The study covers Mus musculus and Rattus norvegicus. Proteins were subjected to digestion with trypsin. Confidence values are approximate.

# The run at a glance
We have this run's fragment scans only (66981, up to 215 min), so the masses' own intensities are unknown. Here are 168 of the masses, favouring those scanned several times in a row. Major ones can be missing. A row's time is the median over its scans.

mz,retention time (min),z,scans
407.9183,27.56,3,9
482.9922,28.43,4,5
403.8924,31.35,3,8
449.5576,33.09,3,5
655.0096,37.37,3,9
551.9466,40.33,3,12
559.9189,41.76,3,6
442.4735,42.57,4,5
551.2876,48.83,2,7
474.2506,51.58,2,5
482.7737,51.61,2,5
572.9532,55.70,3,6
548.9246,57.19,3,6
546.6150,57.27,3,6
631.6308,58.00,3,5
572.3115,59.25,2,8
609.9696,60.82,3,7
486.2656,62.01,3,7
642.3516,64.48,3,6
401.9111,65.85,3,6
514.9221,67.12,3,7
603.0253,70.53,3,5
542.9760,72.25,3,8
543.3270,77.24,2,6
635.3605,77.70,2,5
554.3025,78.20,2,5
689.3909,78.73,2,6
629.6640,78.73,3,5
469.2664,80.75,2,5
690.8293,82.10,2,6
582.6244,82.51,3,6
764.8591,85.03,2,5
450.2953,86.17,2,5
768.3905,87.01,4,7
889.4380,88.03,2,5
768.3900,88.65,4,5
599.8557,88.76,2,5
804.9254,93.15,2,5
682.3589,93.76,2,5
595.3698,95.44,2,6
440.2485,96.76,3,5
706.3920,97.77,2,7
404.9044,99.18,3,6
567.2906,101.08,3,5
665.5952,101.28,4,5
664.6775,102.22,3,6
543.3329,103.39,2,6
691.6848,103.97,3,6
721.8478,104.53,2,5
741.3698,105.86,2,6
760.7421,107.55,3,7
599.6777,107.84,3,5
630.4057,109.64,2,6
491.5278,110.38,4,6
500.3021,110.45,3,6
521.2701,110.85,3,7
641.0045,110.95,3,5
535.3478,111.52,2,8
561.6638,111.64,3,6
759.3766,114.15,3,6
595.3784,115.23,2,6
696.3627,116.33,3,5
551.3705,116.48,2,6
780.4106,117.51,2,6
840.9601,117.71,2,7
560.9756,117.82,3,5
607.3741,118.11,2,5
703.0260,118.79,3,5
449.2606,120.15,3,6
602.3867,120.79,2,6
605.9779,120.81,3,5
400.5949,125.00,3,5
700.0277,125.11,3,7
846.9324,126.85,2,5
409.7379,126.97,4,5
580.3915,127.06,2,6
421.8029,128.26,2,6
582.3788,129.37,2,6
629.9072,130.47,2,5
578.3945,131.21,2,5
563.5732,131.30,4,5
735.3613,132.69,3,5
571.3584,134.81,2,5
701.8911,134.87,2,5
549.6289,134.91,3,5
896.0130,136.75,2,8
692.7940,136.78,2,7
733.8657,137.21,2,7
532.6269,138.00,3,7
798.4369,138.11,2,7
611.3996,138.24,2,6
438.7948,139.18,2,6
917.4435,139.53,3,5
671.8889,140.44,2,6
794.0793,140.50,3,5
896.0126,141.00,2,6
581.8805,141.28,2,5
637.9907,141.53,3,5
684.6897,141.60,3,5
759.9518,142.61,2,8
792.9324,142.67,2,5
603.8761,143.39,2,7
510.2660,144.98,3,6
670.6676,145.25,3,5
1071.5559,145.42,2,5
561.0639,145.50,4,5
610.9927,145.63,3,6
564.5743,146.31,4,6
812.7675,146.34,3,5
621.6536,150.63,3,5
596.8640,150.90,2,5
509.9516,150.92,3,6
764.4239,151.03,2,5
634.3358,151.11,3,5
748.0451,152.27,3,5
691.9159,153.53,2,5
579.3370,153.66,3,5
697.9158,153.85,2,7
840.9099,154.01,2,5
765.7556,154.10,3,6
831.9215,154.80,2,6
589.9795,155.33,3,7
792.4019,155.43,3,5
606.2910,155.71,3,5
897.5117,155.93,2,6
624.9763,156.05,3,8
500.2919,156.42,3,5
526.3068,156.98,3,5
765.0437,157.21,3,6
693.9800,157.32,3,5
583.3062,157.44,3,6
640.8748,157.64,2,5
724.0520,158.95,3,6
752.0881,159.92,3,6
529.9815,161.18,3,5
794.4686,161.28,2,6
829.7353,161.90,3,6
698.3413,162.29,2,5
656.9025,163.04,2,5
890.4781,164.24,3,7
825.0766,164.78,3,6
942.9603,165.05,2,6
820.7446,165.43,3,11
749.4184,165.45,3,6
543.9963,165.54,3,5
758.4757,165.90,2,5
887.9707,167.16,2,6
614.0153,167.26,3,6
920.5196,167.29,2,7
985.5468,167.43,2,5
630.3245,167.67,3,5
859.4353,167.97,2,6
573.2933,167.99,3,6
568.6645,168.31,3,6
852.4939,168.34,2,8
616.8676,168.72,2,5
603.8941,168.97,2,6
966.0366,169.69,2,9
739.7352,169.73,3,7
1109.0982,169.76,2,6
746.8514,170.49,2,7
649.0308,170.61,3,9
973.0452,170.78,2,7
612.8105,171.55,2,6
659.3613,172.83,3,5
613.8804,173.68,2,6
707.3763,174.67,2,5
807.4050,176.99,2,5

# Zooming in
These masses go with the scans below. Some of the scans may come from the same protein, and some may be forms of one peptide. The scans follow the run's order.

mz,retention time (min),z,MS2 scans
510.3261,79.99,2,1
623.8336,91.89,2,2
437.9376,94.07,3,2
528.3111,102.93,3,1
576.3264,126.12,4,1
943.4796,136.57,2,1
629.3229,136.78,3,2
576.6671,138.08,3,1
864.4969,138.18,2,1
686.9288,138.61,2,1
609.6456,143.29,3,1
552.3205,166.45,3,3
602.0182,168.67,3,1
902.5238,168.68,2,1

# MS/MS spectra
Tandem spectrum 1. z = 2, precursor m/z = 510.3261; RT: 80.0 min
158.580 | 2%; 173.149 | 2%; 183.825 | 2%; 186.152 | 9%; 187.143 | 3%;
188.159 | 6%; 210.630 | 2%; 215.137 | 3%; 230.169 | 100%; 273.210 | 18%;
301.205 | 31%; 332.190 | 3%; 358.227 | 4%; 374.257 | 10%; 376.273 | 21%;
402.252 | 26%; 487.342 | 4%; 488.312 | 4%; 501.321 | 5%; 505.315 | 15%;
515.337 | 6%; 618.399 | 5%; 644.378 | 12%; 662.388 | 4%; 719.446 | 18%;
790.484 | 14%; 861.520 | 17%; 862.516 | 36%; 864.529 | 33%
Identified fragments: no ion series assigned
Top hit: not identified

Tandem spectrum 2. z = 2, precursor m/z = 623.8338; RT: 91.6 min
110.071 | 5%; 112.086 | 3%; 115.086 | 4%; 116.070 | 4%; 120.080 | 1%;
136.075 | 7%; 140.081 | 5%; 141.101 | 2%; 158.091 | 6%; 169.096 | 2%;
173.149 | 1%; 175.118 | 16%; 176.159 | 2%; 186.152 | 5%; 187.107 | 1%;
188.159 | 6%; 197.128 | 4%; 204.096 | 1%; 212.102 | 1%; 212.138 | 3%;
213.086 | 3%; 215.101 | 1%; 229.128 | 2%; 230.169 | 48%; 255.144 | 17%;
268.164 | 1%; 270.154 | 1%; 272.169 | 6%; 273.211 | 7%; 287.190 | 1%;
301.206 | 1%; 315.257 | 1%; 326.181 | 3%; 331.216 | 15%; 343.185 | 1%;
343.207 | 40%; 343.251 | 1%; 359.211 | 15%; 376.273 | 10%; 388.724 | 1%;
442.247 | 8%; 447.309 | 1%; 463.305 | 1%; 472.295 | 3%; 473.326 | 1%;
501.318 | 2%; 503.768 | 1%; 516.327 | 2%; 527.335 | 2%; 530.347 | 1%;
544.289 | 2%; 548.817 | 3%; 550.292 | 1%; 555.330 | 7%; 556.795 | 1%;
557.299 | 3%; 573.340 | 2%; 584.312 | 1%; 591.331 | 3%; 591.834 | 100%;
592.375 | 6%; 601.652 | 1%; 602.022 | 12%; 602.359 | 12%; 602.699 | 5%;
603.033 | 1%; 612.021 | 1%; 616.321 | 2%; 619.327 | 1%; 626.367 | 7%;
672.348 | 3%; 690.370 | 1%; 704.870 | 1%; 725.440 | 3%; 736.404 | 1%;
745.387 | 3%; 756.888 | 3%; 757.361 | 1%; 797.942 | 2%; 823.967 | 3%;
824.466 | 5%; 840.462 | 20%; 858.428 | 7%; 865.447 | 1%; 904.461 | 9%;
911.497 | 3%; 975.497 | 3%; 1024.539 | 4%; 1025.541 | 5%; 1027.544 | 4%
Identified fragments: [(175.12, "y1 +R"), (272.17, "y2 +P"), (343.21, "y3 +A"), (557.30, "y5 +VD"), (359.21, "b1 +[+229.1629]-E"), (619.33, "b3 +M[+15.9949]L"), (690.37, "b4 +A"), (904.46, "b6 +VD"), (975.50, "b7 +A"), (158.09, "y1-NH3"), (255.14, "y2-NH3"), (326.18, "y3-NH3"), (442.25, "b2-CH4SO"), (555.33, "b3-CH4SO"), (626.37, "b4-CH4SO"), (672.35, "b4-H2O"), (725.44, "b5-CH4SO"), (840.46, "b6-CH4SO"), (911.50, "b7-CH4SO"), (331.22, "a1"), (591.33, "a3"), (591.83, "precursor-CH4SO²⁺"), (112.09, "imm. R-NH3"), (230.17, "whole tag")]
Top hit: [+229.1629]-EM[+15.9949]LAVDAPR (confidence 0.95)
Protein: Insulin-degrading enzyme (Ide, P35559, Rattus norvegicus)

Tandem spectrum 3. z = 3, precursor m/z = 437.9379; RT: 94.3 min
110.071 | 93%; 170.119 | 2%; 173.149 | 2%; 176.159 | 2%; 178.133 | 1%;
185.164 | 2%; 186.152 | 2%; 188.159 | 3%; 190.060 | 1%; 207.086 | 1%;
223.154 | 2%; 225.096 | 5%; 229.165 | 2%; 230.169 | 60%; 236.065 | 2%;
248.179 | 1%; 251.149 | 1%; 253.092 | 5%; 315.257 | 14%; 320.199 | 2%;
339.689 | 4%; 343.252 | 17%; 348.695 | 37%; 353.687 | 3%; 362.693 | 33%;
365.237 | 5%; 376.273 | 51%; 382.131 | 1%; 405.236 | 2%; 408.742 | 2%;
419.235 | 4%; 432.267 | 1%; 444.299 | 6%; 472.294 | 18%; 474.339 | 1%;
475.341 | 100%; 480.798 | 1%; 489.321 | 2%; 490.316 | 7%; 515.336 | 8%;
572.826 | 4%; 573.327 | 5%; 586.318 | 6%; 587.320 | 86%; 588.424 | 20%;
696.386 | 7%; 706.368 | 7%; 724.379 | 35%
Identified fragments: [(376.27, "y1 +K[+229.1629]"), (475.34, "y2 +V"), (588.42, "y3 +I"), (343.25, "b1 +[+229.1629]-I"), (472.29, "b2 +E"), (587.32, "b3 +D"), (724.38, "b4 +H"), (362.69, "b4²⁺"), (419.24, "b5²⁺ +I"), (706.37, "b4-H2O"), (353.69, "b4-H2O²⁺"), (315.26, "a1"), (444.30, "a2"), (696.39, "a4"), (223.15, "internal HI-CO"), (225.10, "internal DH-CO"), (251.15, "internal HI"), (253.09, "internal DH"), (382.13, "internal EDH"), (110.07, "imm. H"), (230.17, "whole tag")]
Top hit: [+229.1629]-IEDHIVK[+229.1629] (confidence 0.99)
Protein: Insulin-degrading enzyme (Ide, P35559, Rattus norvegicus)

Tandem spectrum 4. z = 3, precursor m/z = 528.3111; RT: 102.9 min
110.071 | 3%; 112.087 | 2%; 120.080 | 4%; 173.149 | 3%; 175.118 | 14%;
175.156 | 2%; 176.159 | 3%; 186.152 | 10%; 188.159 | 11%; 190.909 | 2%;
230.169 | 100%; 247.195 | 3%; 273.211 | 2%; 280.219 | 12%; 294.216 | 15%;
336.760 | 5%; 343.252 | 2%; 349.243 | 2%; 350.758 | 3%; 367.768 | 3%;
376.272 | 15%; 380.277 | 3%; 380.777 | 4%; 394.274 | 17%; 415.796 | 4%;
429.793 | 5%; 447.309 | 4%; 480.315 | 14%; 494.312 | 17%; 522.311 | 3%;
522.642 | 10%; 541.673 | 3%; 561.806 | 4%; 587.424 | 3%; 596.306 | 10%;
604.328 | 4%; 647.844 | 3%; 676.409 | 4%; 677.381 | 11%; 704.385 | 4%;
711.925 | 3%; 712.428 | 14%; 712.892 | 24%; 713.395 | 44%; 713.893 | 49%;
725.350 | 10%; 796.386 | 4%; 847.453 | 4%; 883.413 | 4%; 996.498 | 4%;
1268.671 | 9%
Identified fragments: [(376.27, "y1 +K[+229.1629]"), (447.31, "y2 +A"), (596.31, "y3 +C[+45.9877]"), (725.35, "y4 +E"), (796.39, "y5 +A"), (883.41, "y6 +S"), (996.50, "y7 +L"), (587.42, "b1 +[+229.1629]-K[+229.1629]"), (294.22, "b1²⁺"), (350.76, "b2²⁺ +L"), (394.27, "b3²⁺ +S"), (429.79, "b4²⁺ +A"), (494.31, "b5²⁺ +E"), (604.33, "b7²⁺ +C[+45.9877]A"), (522.31, "precursor-H2O³⁺"), (230.17, "whole tag")]
Top hit: [+229.1629]-K[+229.1629]LSAEC[+45.9877]AK[+229.1629] (confidence 0.99)
Protein: Insulin-degrading enzyme (Ide, P35559, Rattus norvegicus)

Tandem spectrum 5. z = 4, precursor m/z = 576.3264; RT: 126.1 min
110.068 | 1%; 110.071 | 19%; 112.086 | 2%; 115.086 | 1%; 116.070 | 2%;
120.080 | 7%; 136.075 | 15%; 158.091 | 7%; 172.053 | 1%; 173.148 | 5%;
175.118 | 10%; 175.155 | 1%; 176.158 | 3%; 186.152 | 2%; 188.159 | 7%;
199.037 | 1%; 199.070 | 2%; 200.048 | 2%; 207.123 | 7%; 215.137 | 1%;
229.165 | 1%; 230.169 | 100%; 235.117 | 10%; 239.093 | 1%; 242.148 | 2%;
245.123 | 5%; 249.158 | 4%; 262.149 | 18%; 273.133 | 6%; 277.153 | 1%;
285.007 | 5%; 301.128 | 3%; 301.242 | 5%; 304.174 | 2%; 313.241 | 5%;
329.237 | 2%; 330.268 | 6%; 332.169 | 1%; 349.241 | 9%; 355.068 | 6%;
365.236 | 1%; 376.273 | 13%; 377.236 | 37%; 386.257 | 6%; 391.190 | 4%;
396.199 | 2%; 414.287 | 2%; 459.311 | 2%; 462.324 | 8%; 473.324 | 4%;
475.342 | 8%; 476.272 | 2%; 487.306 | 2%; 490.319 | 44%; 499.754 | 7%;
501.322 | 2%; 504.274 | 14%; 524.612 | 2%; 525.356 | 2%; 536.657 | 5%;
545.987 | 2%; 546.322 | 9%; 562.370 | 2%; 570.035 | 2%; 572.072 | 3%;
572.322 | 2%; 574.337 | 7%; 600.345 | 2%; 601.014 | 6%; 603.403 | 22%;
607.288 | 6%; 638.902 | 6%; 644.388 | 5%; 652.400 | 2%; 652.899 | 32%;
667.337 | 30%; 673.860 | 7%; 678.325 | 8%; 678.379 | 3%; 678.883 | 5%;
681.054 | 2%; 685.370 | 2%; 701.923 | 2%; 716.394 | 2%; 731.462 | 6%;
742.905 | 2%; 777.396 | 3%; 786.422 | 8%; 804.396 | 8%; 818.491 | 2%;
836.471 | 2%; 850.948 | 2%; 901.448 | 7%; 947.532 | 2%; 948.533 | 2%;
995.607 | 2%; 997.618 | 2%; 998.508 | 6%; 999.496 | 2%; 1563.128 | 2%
Identified fragments: [(175.12, "y1 +R"), (262.15, "y2 +S"), (391.19, "y3 +E"), (504.27, "y4 +L"), (667.34, "y5 +Y"), (804.40, "y6 +H"), (901.45, "y7 +P"), (998.51, "y8 +P"), (499.75, "y8²⁺"), (678.38, "y9²⁺ +K[+229.1629]"), (742.91, "y10²⁺ +E"), (786.42, "y11²⁺ +S"), (524.61, "y11³⁺"), (377.24, "b1 +[+229.1629]-F"), (490.32, "b2 +I"), (603.40, "b3 +I"), (731.46, "b4 +Q"), (818.49, "b5 +S"), (947.53, "b6 +E"), (652.90, "b7²⁺ +K[+229.1629]"), (545.99, "b10³⁺ +PPH"), (600.35, "b11³⁺ +Y"), (681.05, "b13³⁺ +LE"), (158.09, "y1-NH3"), (245.12, "y2-NH3"), (644.39, "b7-NH3²⁺"), (349.24, "a1"), (462.32, "a2"), (572.07, "precursor-NH3⁴⁺"), (207.12, "internal PH-CO"), (235.12, "internal PH"), (242.15, "internal IQ"), (249.16, "internal YL-CO"), (273.13, "internal HY-CO"), (277.15, "internal YL"), (301.13, "internal HY"), (332.17, "internal PPH"), (459.31, "internal EK[+229.1629]-CO"), (487.31, "internal EK[+229.1629]"), (574.34, "internal SEK[+229.1629]"), (110.07, "imm. H"), (112.09, "imm. R-NH3"), (120.08, "imm. F"), (136.08, "imm. Y"), (230.17, "whole tag"), (572.32, "precursor-NH3⁴⁺ iso1"), (678.88, "y9²⁺ iso1")]
Top hit: [+229.1629]-FIIQSEK[+229.1629]PPHYLESR (confidence 0.99)
Protein: Insulin-degrading enzyme (Ide, P35559, Rattus norvegicus)

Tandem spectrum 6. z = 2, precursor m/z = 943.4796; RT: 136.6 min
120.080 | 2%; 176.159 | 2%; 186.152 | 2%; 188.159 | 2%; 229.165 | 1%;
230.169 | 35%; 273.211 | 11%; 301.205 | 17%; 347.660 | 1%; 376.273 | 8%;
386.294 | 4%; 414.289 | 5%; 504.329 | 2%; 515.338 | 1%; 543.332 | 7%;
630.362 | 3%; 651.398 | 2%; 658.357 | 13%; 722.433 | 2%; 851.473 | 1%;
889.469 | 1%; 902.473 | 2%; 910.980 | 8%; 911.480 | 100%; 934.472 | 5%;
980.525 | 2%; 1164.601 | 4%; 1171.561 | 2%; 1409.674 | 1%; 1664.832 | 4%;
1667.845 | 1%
Identified fragments: [(376.27, "y1 +K[+229.1629]"), (504.33, "y2 +Q"), (651.40, "y3 +F"), (722.43, "y4 +A"), (851.47, "y5 +E"), (980.53, "y6 +E"), (301.21, "b1 +[+229.1629]-A"), (414.29, "b2 +I"), (543.33, "b3 +E"), (658.36, "b4 +D"), (1164.60, "y8-CH4SO"), (1171.56, "b9-CH4SO"), (273.21, "a1"), (386.29, "a2"), (515.34, "a3"), (630.36, "a4"), (911.48, "precursor-CH4SO²⁺"), (934.47, "precursor-H2O²⁺"), (120.08, "imm. F"), (230.17, "whole tag")]
Top hit: [+229.1629]-AIEDM[+15.9949]TEEAFQK[+229.1629] (confidence 0.99)
Protein: Insulin-degrading enzyme (Ide, P35559, Rattus norvegicus)

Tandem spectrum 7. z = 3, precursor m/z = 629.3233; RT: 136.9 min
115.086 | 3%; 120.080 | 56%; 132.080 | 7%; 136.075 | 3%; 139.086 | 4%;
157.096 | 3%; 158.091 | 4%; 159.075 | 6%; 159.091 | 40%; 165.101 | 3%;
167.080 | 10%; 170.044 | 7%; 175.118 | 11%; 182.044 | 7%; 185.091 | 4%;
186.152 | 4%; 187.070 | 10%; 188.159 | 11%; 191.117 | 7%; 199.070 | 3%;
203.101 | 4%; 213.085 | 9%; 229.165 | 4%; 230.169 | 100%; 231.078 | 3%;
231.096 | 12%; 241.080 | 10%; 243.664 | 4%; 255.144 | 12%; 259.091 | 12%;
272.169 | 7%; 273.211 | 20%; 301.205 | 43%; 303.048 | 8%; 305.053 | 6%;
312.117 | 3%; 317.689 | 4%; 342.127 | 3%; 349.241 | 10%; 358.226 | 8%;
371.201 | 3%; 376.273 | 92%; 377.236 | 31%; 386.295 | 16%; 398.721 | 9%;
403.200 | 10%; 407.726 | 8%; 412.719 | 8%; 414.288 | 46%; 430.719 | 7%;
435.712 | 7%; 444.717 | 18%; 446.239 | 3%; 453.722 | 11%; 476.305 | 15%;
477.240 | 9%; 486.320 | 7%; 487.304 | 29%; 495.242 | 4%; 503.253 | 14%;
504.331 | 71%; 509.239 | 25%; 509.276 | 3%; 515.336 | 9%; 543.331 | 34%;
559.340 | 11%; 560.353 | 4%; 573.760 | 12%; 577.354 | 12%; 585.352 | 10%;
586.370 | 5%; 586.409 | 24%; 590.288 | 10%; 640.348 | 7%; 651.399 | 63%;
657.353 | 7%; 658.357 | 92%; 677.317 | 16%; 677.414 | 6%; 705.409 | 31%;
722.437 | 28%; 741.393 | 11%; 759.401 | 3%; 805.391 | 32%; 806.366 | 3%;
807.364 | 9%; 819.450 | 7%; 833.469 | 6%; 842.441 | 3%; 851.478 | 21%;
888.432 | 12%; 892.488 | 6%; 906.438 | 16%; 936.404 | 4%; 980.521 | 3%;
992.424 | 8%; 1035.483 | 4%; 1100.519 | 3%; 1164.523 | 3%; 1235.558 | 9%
The same neutral mass as scan 6, at another charge and at about the same time. Recurring here: that scan's b3, b4, y1, y2, y3, y4, y5 and y6.
Identified fragments: [(376.27, "y1 +K[+229.1629]"), (504.33, "y2 +Q"), (651.40, "y3 +F"), (722.44, "y4 +A"), (851.48, "y5 +E"), (980.52, "y6 +E"), (301.21, "b1 +[+229.1629]-A"), (414.29, "b2 +I"), (543.33, "b3 +E"), (658.36, "b4 +D"), (805.39, "b5 +M[+15.9949]"), (906.44, "b6 +T"), (1035.48, "b7 +E"), (1164.52, "b8 +E"), (1235.56, "b9 +A"), (486.32, "y2-H2O"), (487.30, "y2-NH3"), (317.69, "y3-NH3²⁺"), (705.41, "y4-NH3"), (833.47, "y5-H2O"), (640.35, "b4-H2O"), (741.39, "b5-CH4SO"), (842.44, "b6-CH4SO"), (888.43, "b6-H2O"), (1100.52, "b8-CH4SO"), (273.21, "a1"), (386.30, "a2"), (515.34, "a3"), (203.10, "internal TE-CO"), (213.09, "internal TE-H2O"), (231.10, "internal TE"), (241.08, "internal EE-H2O"), (259.09, "internal EE"), (120.08, "imm. F"), (230.17, "whole tag")]
Top hit: [+229.1629]-AIEDM[+15.9949]TEEAFQK[+229.1629] (confidence 0.99)
Protein: Insulin-degrading enzyme (Ide, P35559, Rattus norvegicus)

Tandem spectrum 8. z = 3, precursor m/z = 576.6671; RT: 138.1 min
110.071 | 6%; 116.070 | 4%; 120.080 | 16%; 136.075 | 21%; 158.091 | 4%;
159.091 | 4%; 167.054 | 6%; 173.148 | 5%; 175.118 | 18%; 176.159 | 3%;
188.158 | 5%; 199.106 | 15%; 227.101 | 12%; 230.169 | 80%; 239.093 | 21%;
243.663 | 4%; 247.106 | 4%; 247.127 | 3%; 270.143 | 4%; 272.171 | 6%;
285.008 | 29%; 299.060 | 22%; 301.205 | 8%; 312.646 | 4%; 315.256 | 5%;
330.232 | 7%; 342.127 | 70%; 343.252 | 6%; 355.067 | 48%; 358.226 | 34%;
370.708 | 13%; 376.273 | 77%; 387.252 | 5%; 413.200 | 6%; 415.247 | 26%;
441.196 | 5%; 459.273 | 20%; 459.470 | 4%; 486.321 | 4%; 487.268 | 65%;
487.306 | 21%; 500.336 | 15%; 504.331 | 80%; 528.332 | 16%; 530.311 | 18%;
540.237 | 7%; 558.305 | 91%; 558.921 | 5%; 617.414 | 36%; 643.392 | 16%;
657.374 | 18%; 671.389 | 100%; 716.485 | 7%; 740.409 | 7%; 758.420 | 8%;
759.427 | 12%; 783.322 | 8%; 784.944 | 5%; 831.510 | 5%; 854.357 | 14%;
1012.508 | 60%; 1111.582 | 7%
Identified fragments: [(376.27, "y1 +K[+229.1629]"), (504.33, "y2 +Q"), (617.41, "y3 +I"), (716.49, "y4 +V"), (831.51, "y5 +D"), (358.23, "b1 +[+229.1629]-Q"), (487.27, "b2 +E"), (558.31, "b3 +A"), (671.39, "b4 +I"), (1012.51, "b7 +PED"), (1111.58, "b8 +V"), (486.32, "y2-H2O"), (487.31, "y2-NH3"), (330.23, "a1"), (459.27, "a2"), (530.31, "a3"), (643.39, "a4"), (199.11, "internal PE-CO"), (227.10, "internal PE"), (342.13, "internal PED"), (441.20, "internal PEDV"), (230.17, "whole tag")]
Top hit: [+229.1629]-QEAIPEDVIQK[+229.1629] (confidence 0.99)
Protein: Insulin-degrading enzyme (Ide, P35559, Rattus norvegicus)
Another precursor seems to contribute: [+229.1629]-AGGIETIANEYSDR, 3+, precursor 575.62. Ions: y1 175.12, b3 415.25, b4 528.33, y4 540.24, b5 657.37, b6 758.42, y6 783.32, y7 854.36

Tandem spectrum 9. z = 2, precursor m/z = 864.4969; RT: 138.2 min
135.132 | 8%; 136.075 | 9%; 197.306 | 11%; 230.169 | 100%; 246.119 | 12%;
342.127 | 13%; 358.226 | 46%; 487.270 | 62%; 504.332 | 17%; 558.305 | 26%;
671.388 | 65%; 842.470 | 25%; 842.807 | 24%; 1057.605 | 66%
Same neutral mass as scan 8, in a different charge state and at about the same time. Shared peaks include that scan's b1, b2, b3, b4 and y2.
Identified fragments: [(504.33, "y2 +QK[+229.1629]"), (1057.61, "y7"), (358.23, "b1 +[+229.1629]-Q"), (487.27, "b2 +E"), (558.31, "b3 +A"), (671.39, "b4 +I"), (342.13, "internal PED"), (230.17, "whole tag")]
Top hit: [+229.1629]-QEAIPEDVIQK[+229.1629] (confidence 0.99)
Protein: Insulin-degrading enzyme (Ide, P35559, Rattus norvegicus)

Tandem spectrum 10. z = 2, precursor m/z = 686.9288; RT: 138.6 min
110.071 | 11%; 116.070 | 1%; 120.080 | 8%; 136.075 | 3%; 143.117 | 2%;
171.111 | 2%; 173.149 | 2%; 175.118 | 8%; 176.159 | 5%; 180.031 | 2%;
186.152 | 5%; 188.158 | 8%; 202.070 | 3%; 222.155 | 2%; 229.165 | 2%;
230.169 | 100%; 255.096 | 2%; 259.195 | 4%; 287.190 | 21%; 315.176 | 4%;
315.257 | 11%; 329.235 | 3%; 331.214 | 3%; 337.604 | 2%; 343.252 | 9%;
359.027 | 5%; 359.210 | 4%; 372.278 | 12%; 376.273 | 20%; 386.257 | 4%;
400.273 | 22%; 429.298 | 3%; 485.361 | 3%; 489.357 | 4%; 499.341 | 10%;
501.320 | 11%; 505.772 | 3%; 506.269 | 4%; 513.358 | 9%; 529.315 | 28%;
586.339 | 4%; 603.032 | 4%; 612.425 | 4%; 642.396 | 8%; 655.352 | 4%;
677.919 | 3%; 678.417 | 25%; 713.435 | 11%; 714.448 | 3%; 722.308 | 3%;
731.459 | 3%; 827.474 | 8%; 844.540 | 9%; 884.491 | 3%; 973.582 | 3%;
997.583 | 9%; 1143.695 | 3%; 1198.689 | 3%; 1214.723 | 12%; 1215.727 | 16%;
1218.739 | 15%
Identified fragments: [(376.27, "y1 +K[+229.1629]"), (489.36, "y2 +I"), (731.46, "y5 +ANG"), (844.54, "y6 +L"), (973.58, "y7 +E"), (287.19, "b1 +[+229.1629]-G"), (400.27, "b2 +L"), (529.32, "b3 +E"), (642.40, "b4 +L"), (713.44, "b5 +A"), (827.47, "b6 +N"), (884.49, "b7 +G"), (997.58, "b8 +I"), (259.20, "a1"), (372.28, "a2"), (501.32, "a3"), (677.92, "precursor-H2O²⁺"), (678.42, "precursor-NH3²⁺"), (230.17, "whole tag")]
Top hit: [+229.1629]-GLELANGIK[+229.1629] (confidence 0.99)
Protein: Insulin-degrading enzyme (Ide, P35559, Rattus norvegicus)

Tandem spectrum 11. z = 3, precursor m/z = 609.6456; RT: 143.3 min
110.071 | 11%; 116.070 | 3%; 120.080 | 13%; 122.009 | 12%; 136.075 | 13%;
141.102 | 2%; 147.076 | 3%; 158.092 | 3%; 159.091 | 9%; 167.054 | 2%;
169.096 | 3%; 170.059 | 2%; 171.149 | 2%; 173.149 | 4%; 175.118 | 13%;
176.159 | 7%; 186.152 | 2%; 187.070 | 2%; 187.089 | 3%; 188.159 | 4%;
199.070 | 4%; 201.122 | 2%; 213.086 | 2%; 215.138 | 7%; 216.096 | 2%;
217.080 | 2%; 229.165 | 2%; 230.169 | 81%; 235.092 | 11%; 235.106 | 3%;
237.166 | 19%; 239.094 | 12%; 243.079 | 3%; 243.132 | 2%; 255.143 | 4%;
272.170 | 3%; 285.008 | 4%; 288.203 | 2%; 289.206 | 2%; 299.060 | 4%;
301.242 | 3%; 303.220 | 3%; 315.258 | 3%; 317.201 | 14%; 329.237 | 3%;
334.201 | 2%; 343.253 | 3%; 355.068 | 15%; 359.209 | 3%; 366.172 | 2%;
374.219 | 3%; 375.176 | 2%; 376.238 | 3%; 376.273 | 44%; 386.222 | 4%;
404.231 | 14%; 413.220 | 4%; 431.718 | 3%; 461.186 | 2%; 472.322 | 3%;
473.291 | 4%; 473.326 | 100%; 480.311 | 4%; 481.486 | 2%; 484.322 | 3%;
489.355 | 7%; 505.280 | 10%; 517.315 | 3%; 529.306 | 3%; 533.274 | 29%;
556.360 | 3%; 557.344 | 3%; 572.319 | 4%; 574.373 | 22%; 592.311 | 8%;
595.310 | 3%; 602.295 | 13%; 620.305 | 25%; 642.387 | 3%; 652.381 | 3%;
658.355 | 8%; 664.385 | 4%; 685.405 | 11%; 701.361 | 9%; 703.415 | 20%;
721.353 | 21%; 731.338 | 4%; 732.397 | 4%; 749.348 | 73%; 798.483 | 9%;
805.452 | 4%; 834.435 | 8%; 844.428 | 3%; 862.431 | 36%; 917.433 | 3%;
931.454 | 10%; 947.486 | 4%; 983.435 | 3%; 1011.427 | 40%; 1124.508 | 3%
Identified fragments: [(376.27, "y1 +K[+229.1629]"), (473.33, "y2 +P"), (237.17, "y2²⁺"), (574.37, "y3 +T"), (703.42, "y4 +E"), (317.20, "b1 +[+229.1629]-S"), (404.23, "b2 +S"), (533.27, "b3 +E"), (620.31, "b4 +S"), (749.35, "b5 +E"), (862.43, "b6 +L"), (1011.43, "b7 +C[+45.9877]"), (1124.51, "b8 +I"), (556.36, "y3-H2O"), (557.34, "y3-NH3"), (685.41, "y4-H2O"), (798.48, "y5-H2O"), (947.49, "y6-H2O"), (595.31, "y8-H2O²⁺"), (386.22, "b2-H2O"), (602.30, "b4-H2O"), (731.34, "b5-H2O"), (844.43, "b6-H2O"), (289.21, "a1"), (376.24, "a2"), (505.28, "a3"), (592.31, "a4"), (721.35, "a5"), (834.44, "a6"), (983.44, "a7"), (199.07, "internal SE-H2O"), (215.14, "internal EL-CO"), (217.08, "internal SE"), (243.13, "internal EL"), (230.17, "whole tag")]
Top hit: [+229.1629]-SSESELC[+45.9877]IETPK[+229.1629] (confidence 0.99)
Protein: E3 ubiquitin-protein ligase HUWE1 (Huwe1, P51593, Rattus norvegicus)

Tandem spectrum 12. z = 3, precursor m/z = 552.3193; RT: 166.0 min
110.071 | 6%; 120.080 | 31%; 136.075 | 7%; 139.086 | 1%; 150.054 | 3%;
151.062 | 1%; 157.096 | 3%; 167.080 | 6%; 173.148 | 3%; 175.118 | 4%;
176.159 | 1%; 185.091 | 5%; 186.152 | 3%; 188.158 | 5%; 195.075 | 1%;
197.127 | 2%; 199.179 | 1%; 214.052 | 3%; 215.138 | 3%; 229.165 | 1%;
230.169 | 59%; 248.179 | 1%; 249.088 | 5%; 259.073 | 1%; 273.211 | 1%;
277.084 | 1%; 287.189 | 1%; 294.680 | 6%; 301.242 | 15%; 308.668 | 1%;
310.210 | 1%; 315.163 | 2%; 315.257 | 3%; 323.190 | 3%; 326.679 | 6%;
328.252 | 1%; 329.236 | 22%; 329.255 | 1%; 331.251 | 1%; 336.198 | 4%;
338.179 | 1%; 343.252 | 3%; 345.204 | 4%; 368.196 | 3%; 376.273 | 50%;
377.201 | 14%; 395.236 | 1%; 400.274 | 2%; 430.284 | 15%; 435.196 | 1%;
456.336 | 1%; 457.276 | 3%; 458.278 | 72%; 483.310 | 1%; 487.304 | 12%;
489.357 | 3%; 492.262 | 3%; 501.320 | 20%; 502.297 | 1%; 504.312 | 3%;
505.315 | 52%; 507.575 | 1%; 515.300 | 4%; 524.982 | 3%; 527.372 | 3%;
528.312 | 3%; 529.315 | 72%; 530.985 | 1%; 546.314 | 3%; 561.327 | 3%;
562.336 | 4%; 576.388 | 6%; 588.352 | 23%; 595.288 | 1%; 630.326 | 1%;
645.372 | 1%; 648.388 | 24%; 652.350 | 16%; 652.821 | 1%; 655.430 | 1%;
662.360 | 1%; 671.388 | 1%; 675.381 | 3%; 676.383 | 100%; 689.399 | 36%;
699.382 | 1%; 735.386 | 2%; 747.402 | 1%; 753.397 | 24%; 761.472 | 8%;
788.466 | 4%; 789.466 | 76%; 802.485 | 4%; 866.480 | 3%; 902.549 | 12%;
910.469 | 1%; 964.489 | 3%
Identified fragments: [(376.27, "y1 +K[+229.1629]"), (505.32, "y2 +E"), (652.35, "y3 +M[+15.9949]"), (326.68, "y3²⁺"), (753.40, "y4 +T"), (377.20, "y4²⁺"), (866.48, "y5 +I"), (329.24, "b1 +[+229.1629]-V"), (458.28, "b2 +E"), (529.32, "b3 +A"), (676.38, "b4 +F"), (789.47, "b5 +L"), (902.55, "b6 +I"), (487.30, "y2-H2O"), (588.35, "y3-CH4SO"), (294.68, "y3-CH4SO²⁺"), (689.40, "y4-CH4SO"), (735.39, "y4-H2O"), (345.20, "y4-CH4SO²⁺"), (368.20, "y4-H2O²⁺"), (802.49, "y5-CH4SO"), (301.24, "a1"), (430.28, "a2"), (501.32, "a3"), (648.39, "a4"), (761.47, "a5"), (530.99, "precursor-CH4SO³⁺"), (546.31, "precursor-H2O³⁺"), (197.13, "internal IT-H2O"), (215.14, "internal IT"), (249.09, "internal TM[+15.9949]"), (259.07, "internal M[+15.9949]E-H2O"), (277.08, "internal M[+15.9949]E"), (120.08, "imm. F"), (230.17, "whole tag")]
Top hit: [+229.1629]-VEAFLITM[+15.9949]EK[+229.1629] (confidence 0.99)
Protein: Insulin-degrading enzyme (Ide, P35559, Rattus norvegicus)

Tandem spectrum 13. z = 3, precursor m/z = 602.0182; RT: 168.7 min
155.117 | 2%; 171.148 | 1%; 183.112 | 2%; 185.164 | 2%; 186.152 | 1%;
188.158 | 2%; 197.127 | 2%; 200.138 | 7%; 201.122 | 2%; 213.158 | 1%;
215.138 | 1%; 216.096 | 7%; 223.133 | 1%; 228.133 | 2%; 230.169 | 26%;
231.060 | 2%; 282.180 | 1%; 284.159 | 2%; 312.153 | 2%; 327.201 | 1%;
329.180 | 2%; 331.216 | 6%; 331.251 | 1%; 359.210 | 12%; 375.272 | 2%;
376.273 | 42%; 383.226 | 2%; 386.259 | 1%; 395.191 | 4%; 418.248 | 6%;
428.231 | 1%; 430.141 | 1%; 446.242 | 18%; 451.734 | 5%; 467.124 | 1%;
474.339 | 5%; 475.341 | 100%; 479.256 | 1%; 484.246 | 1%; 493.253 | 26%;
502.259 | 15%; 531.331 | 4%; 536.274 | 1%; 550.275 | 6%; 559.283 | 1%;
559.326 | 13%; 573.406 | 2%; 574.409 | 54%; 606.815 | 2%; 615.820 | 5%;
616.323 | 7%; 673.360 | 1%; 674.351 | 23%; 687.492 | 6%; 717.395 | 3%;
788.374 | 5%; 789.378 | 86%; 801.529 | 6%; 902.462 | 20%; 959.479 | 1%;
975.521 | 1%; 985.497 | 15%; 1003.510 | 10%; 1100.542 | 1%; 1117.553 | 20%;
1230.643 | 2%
Identified fragments: [(376.27, "y1 +K[+229.1629]"), (475.34, "y2 +V"), (574.41, "y3 +V"), (687.49, "y4 +L"), (801.53, "y5 +N"), (359.21, "b1 +[+229.1629]-E"), (446.24, "b2 +S"), (559.33, "b3 +L"), (674.35, "b4 +D"), (789.38, "b5 +D"), (902.46, "b6 +L"), (1003.51, "b7 +T"), (1117.55, "b8 +N"), (1230.64, "b9 +L"), (428.23, "b2-H2O"), (985.50, "b7-H2O"), (331.22, "a1"), (418.25, "a2"), (531.33, "a3"), (183.11, "internal SL-H2O"), (185.16, "internal LV-CO"), (197.13, "internal LT-H2O"), (200.14, "internal NL-CO"), (201.12, "internal SL"), (213.16, "internal LV"), (215.14, "internal LT"), (216.10, "internal TN"), (228.13, "internal NL"), (231.06, "internal DD"), (327.20, "internal NLV"), (329.18, "internal LTN"), (230.17, "whole tag")]
Top hit: [+229.1629]-ESLDDLTNLVVK[+229.1629] (confidence 0.99)
Protein: Insulin-degrading enzyme (Ide, P35559, Rattus norvegicus)

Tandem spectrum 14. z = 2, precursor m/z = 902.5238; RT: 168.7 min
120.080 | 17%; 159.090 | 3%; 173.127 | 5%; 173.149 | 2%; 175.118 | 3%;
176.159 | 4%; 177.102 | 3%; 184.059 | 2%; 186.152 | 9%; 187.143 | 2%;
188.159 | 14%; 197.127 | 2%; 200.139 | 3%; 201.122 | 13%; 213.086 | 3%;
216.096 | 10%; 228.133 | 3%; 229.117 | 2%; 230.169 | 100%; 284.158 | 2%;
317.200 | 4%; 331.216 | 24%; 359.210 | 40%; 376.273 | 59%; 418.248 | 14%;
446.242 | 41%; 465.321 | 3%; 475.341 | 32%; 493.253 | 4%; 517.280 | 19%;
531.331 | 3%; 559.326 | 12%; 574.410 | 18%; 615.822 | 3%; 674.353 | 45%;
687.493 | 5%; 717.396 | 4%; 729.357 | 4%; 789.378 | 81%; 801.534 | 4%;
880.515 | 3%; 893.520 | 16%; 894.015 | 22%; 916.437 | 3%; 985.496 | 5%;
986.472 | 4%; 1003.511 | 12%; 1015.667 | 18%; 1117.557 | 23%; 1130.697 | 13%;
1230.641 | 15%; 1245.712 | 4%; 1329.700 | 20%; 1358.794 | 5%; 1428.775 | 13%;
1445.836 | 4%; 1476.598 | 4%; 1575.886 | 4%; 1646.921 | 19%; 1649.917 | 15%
The same neutral mass as scan 13, at another charge and at about the same time. The peaks in common include that scan's b7, b8, b9, y1, y2, y3, y4 and y5.
Identified fragments: [(376.27, "y1 +K[+229.1629]"), (475.34, "y2 +V"), (574.41, "y3 +V"), (687.49, "y4 +L"), (801.53, "y5 +N"), (1015.67, "y7 +LT"), (1130.70, "y8 +D"), (1245.71, "y9 +D"), (1358.79, "y10 +L"), (1445.84, "y11 +S"), (359.21, "b1 +[+229.1629]-E"), (446.24, "b2 +S"), (559.33, "b3 +L"), (674.35, "b4 +D"), (789.38, "b5 +D"), (1003.51, "b7 +LT"), (1117.56, "b8 +N"), (1230.64, "b9 +L"), (1329.70, "b10 +V"), (1428.78, "b11 +V"), (985.50, "b7-H2O"), (331.22, "a1"), (418.25, "a2"), (531.33, "a3"), (893.52, "precursor-H2O²⁺"), (894.02, "precursor-NH3²⁺"), (173.13, "internal SL-CO"), (200.14, "internal NL-CO"), (201.12, "internal SL"), (216.10, "internal TN"), (228.13, "internal NL"), (229.12, "internal LD"), (230.17, "whole tag")]
Top hit: [+229.1629]-ESLDDLTNLVVK[+229.1629] (confidence 0.99)
Protein: Insulin-degrading enzyme (Ide, P35559, Rattus norvegicus)

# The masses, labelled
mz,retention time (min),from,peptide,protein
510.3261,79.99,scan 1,unassigned,-
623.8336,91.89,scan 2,[+229.1629]-EM[+15.9949]LAVDAPR,Ide
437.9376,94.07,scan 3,[+229.1629]-IEDHIVK[+229.1629],Ide
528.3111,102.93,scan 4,[+229.1629]-K[+229.1629]LSAEC[+45.9877]AK[+229.1629],Ide
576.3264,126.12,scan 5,[+229.1629]-FIIQSEK[+229.1629]PPHYLESR,Ide
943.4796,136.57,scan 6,[+229.1629]-AIEDM[+15.9949]TEEAFQK[+229.1629],Ide
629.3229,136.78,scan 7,[+229.1629]-AIEDM[+15.9949]TEEAFQK[+229.1629],Ide
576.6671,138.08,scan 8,[+229.1629]-QEAIPEDVIQK[+229.1629],Ide
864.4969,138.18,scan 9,[+229.1629]-QEAIPEDVIQK[+229.1629],Ide
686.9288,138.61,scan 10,[+229.1629]-GLELANGIK[+229.1629],Ide
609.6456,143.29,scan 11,[+229.1629]-SSESELC[+45.9877]IETPK[+229.1629],Huwe1
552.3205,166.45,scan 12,[+229.1629]-VEAFLITM[+15.9949]EK[+229.1629],Ide
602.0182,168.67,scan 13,[+229.1629]-ESLDDLTNLVVK[+229.1629],Ide
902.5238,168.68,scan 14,[+229.1629]-ESLDDLTNLVVK[+229.1629],Ide

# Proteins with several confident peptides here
- Scans 2, 3, 4, 5, 6, 7, 8, 9, 10, 12, 13 and 14: 9 peptides of Insulin-degrading enzyme (Ide, P35559, Rattus norvegicus). These scans cover residues 50-56, 66-74, 262-273, 502-512, 848-884, 899-906 and 942-950 of its 1019 residues.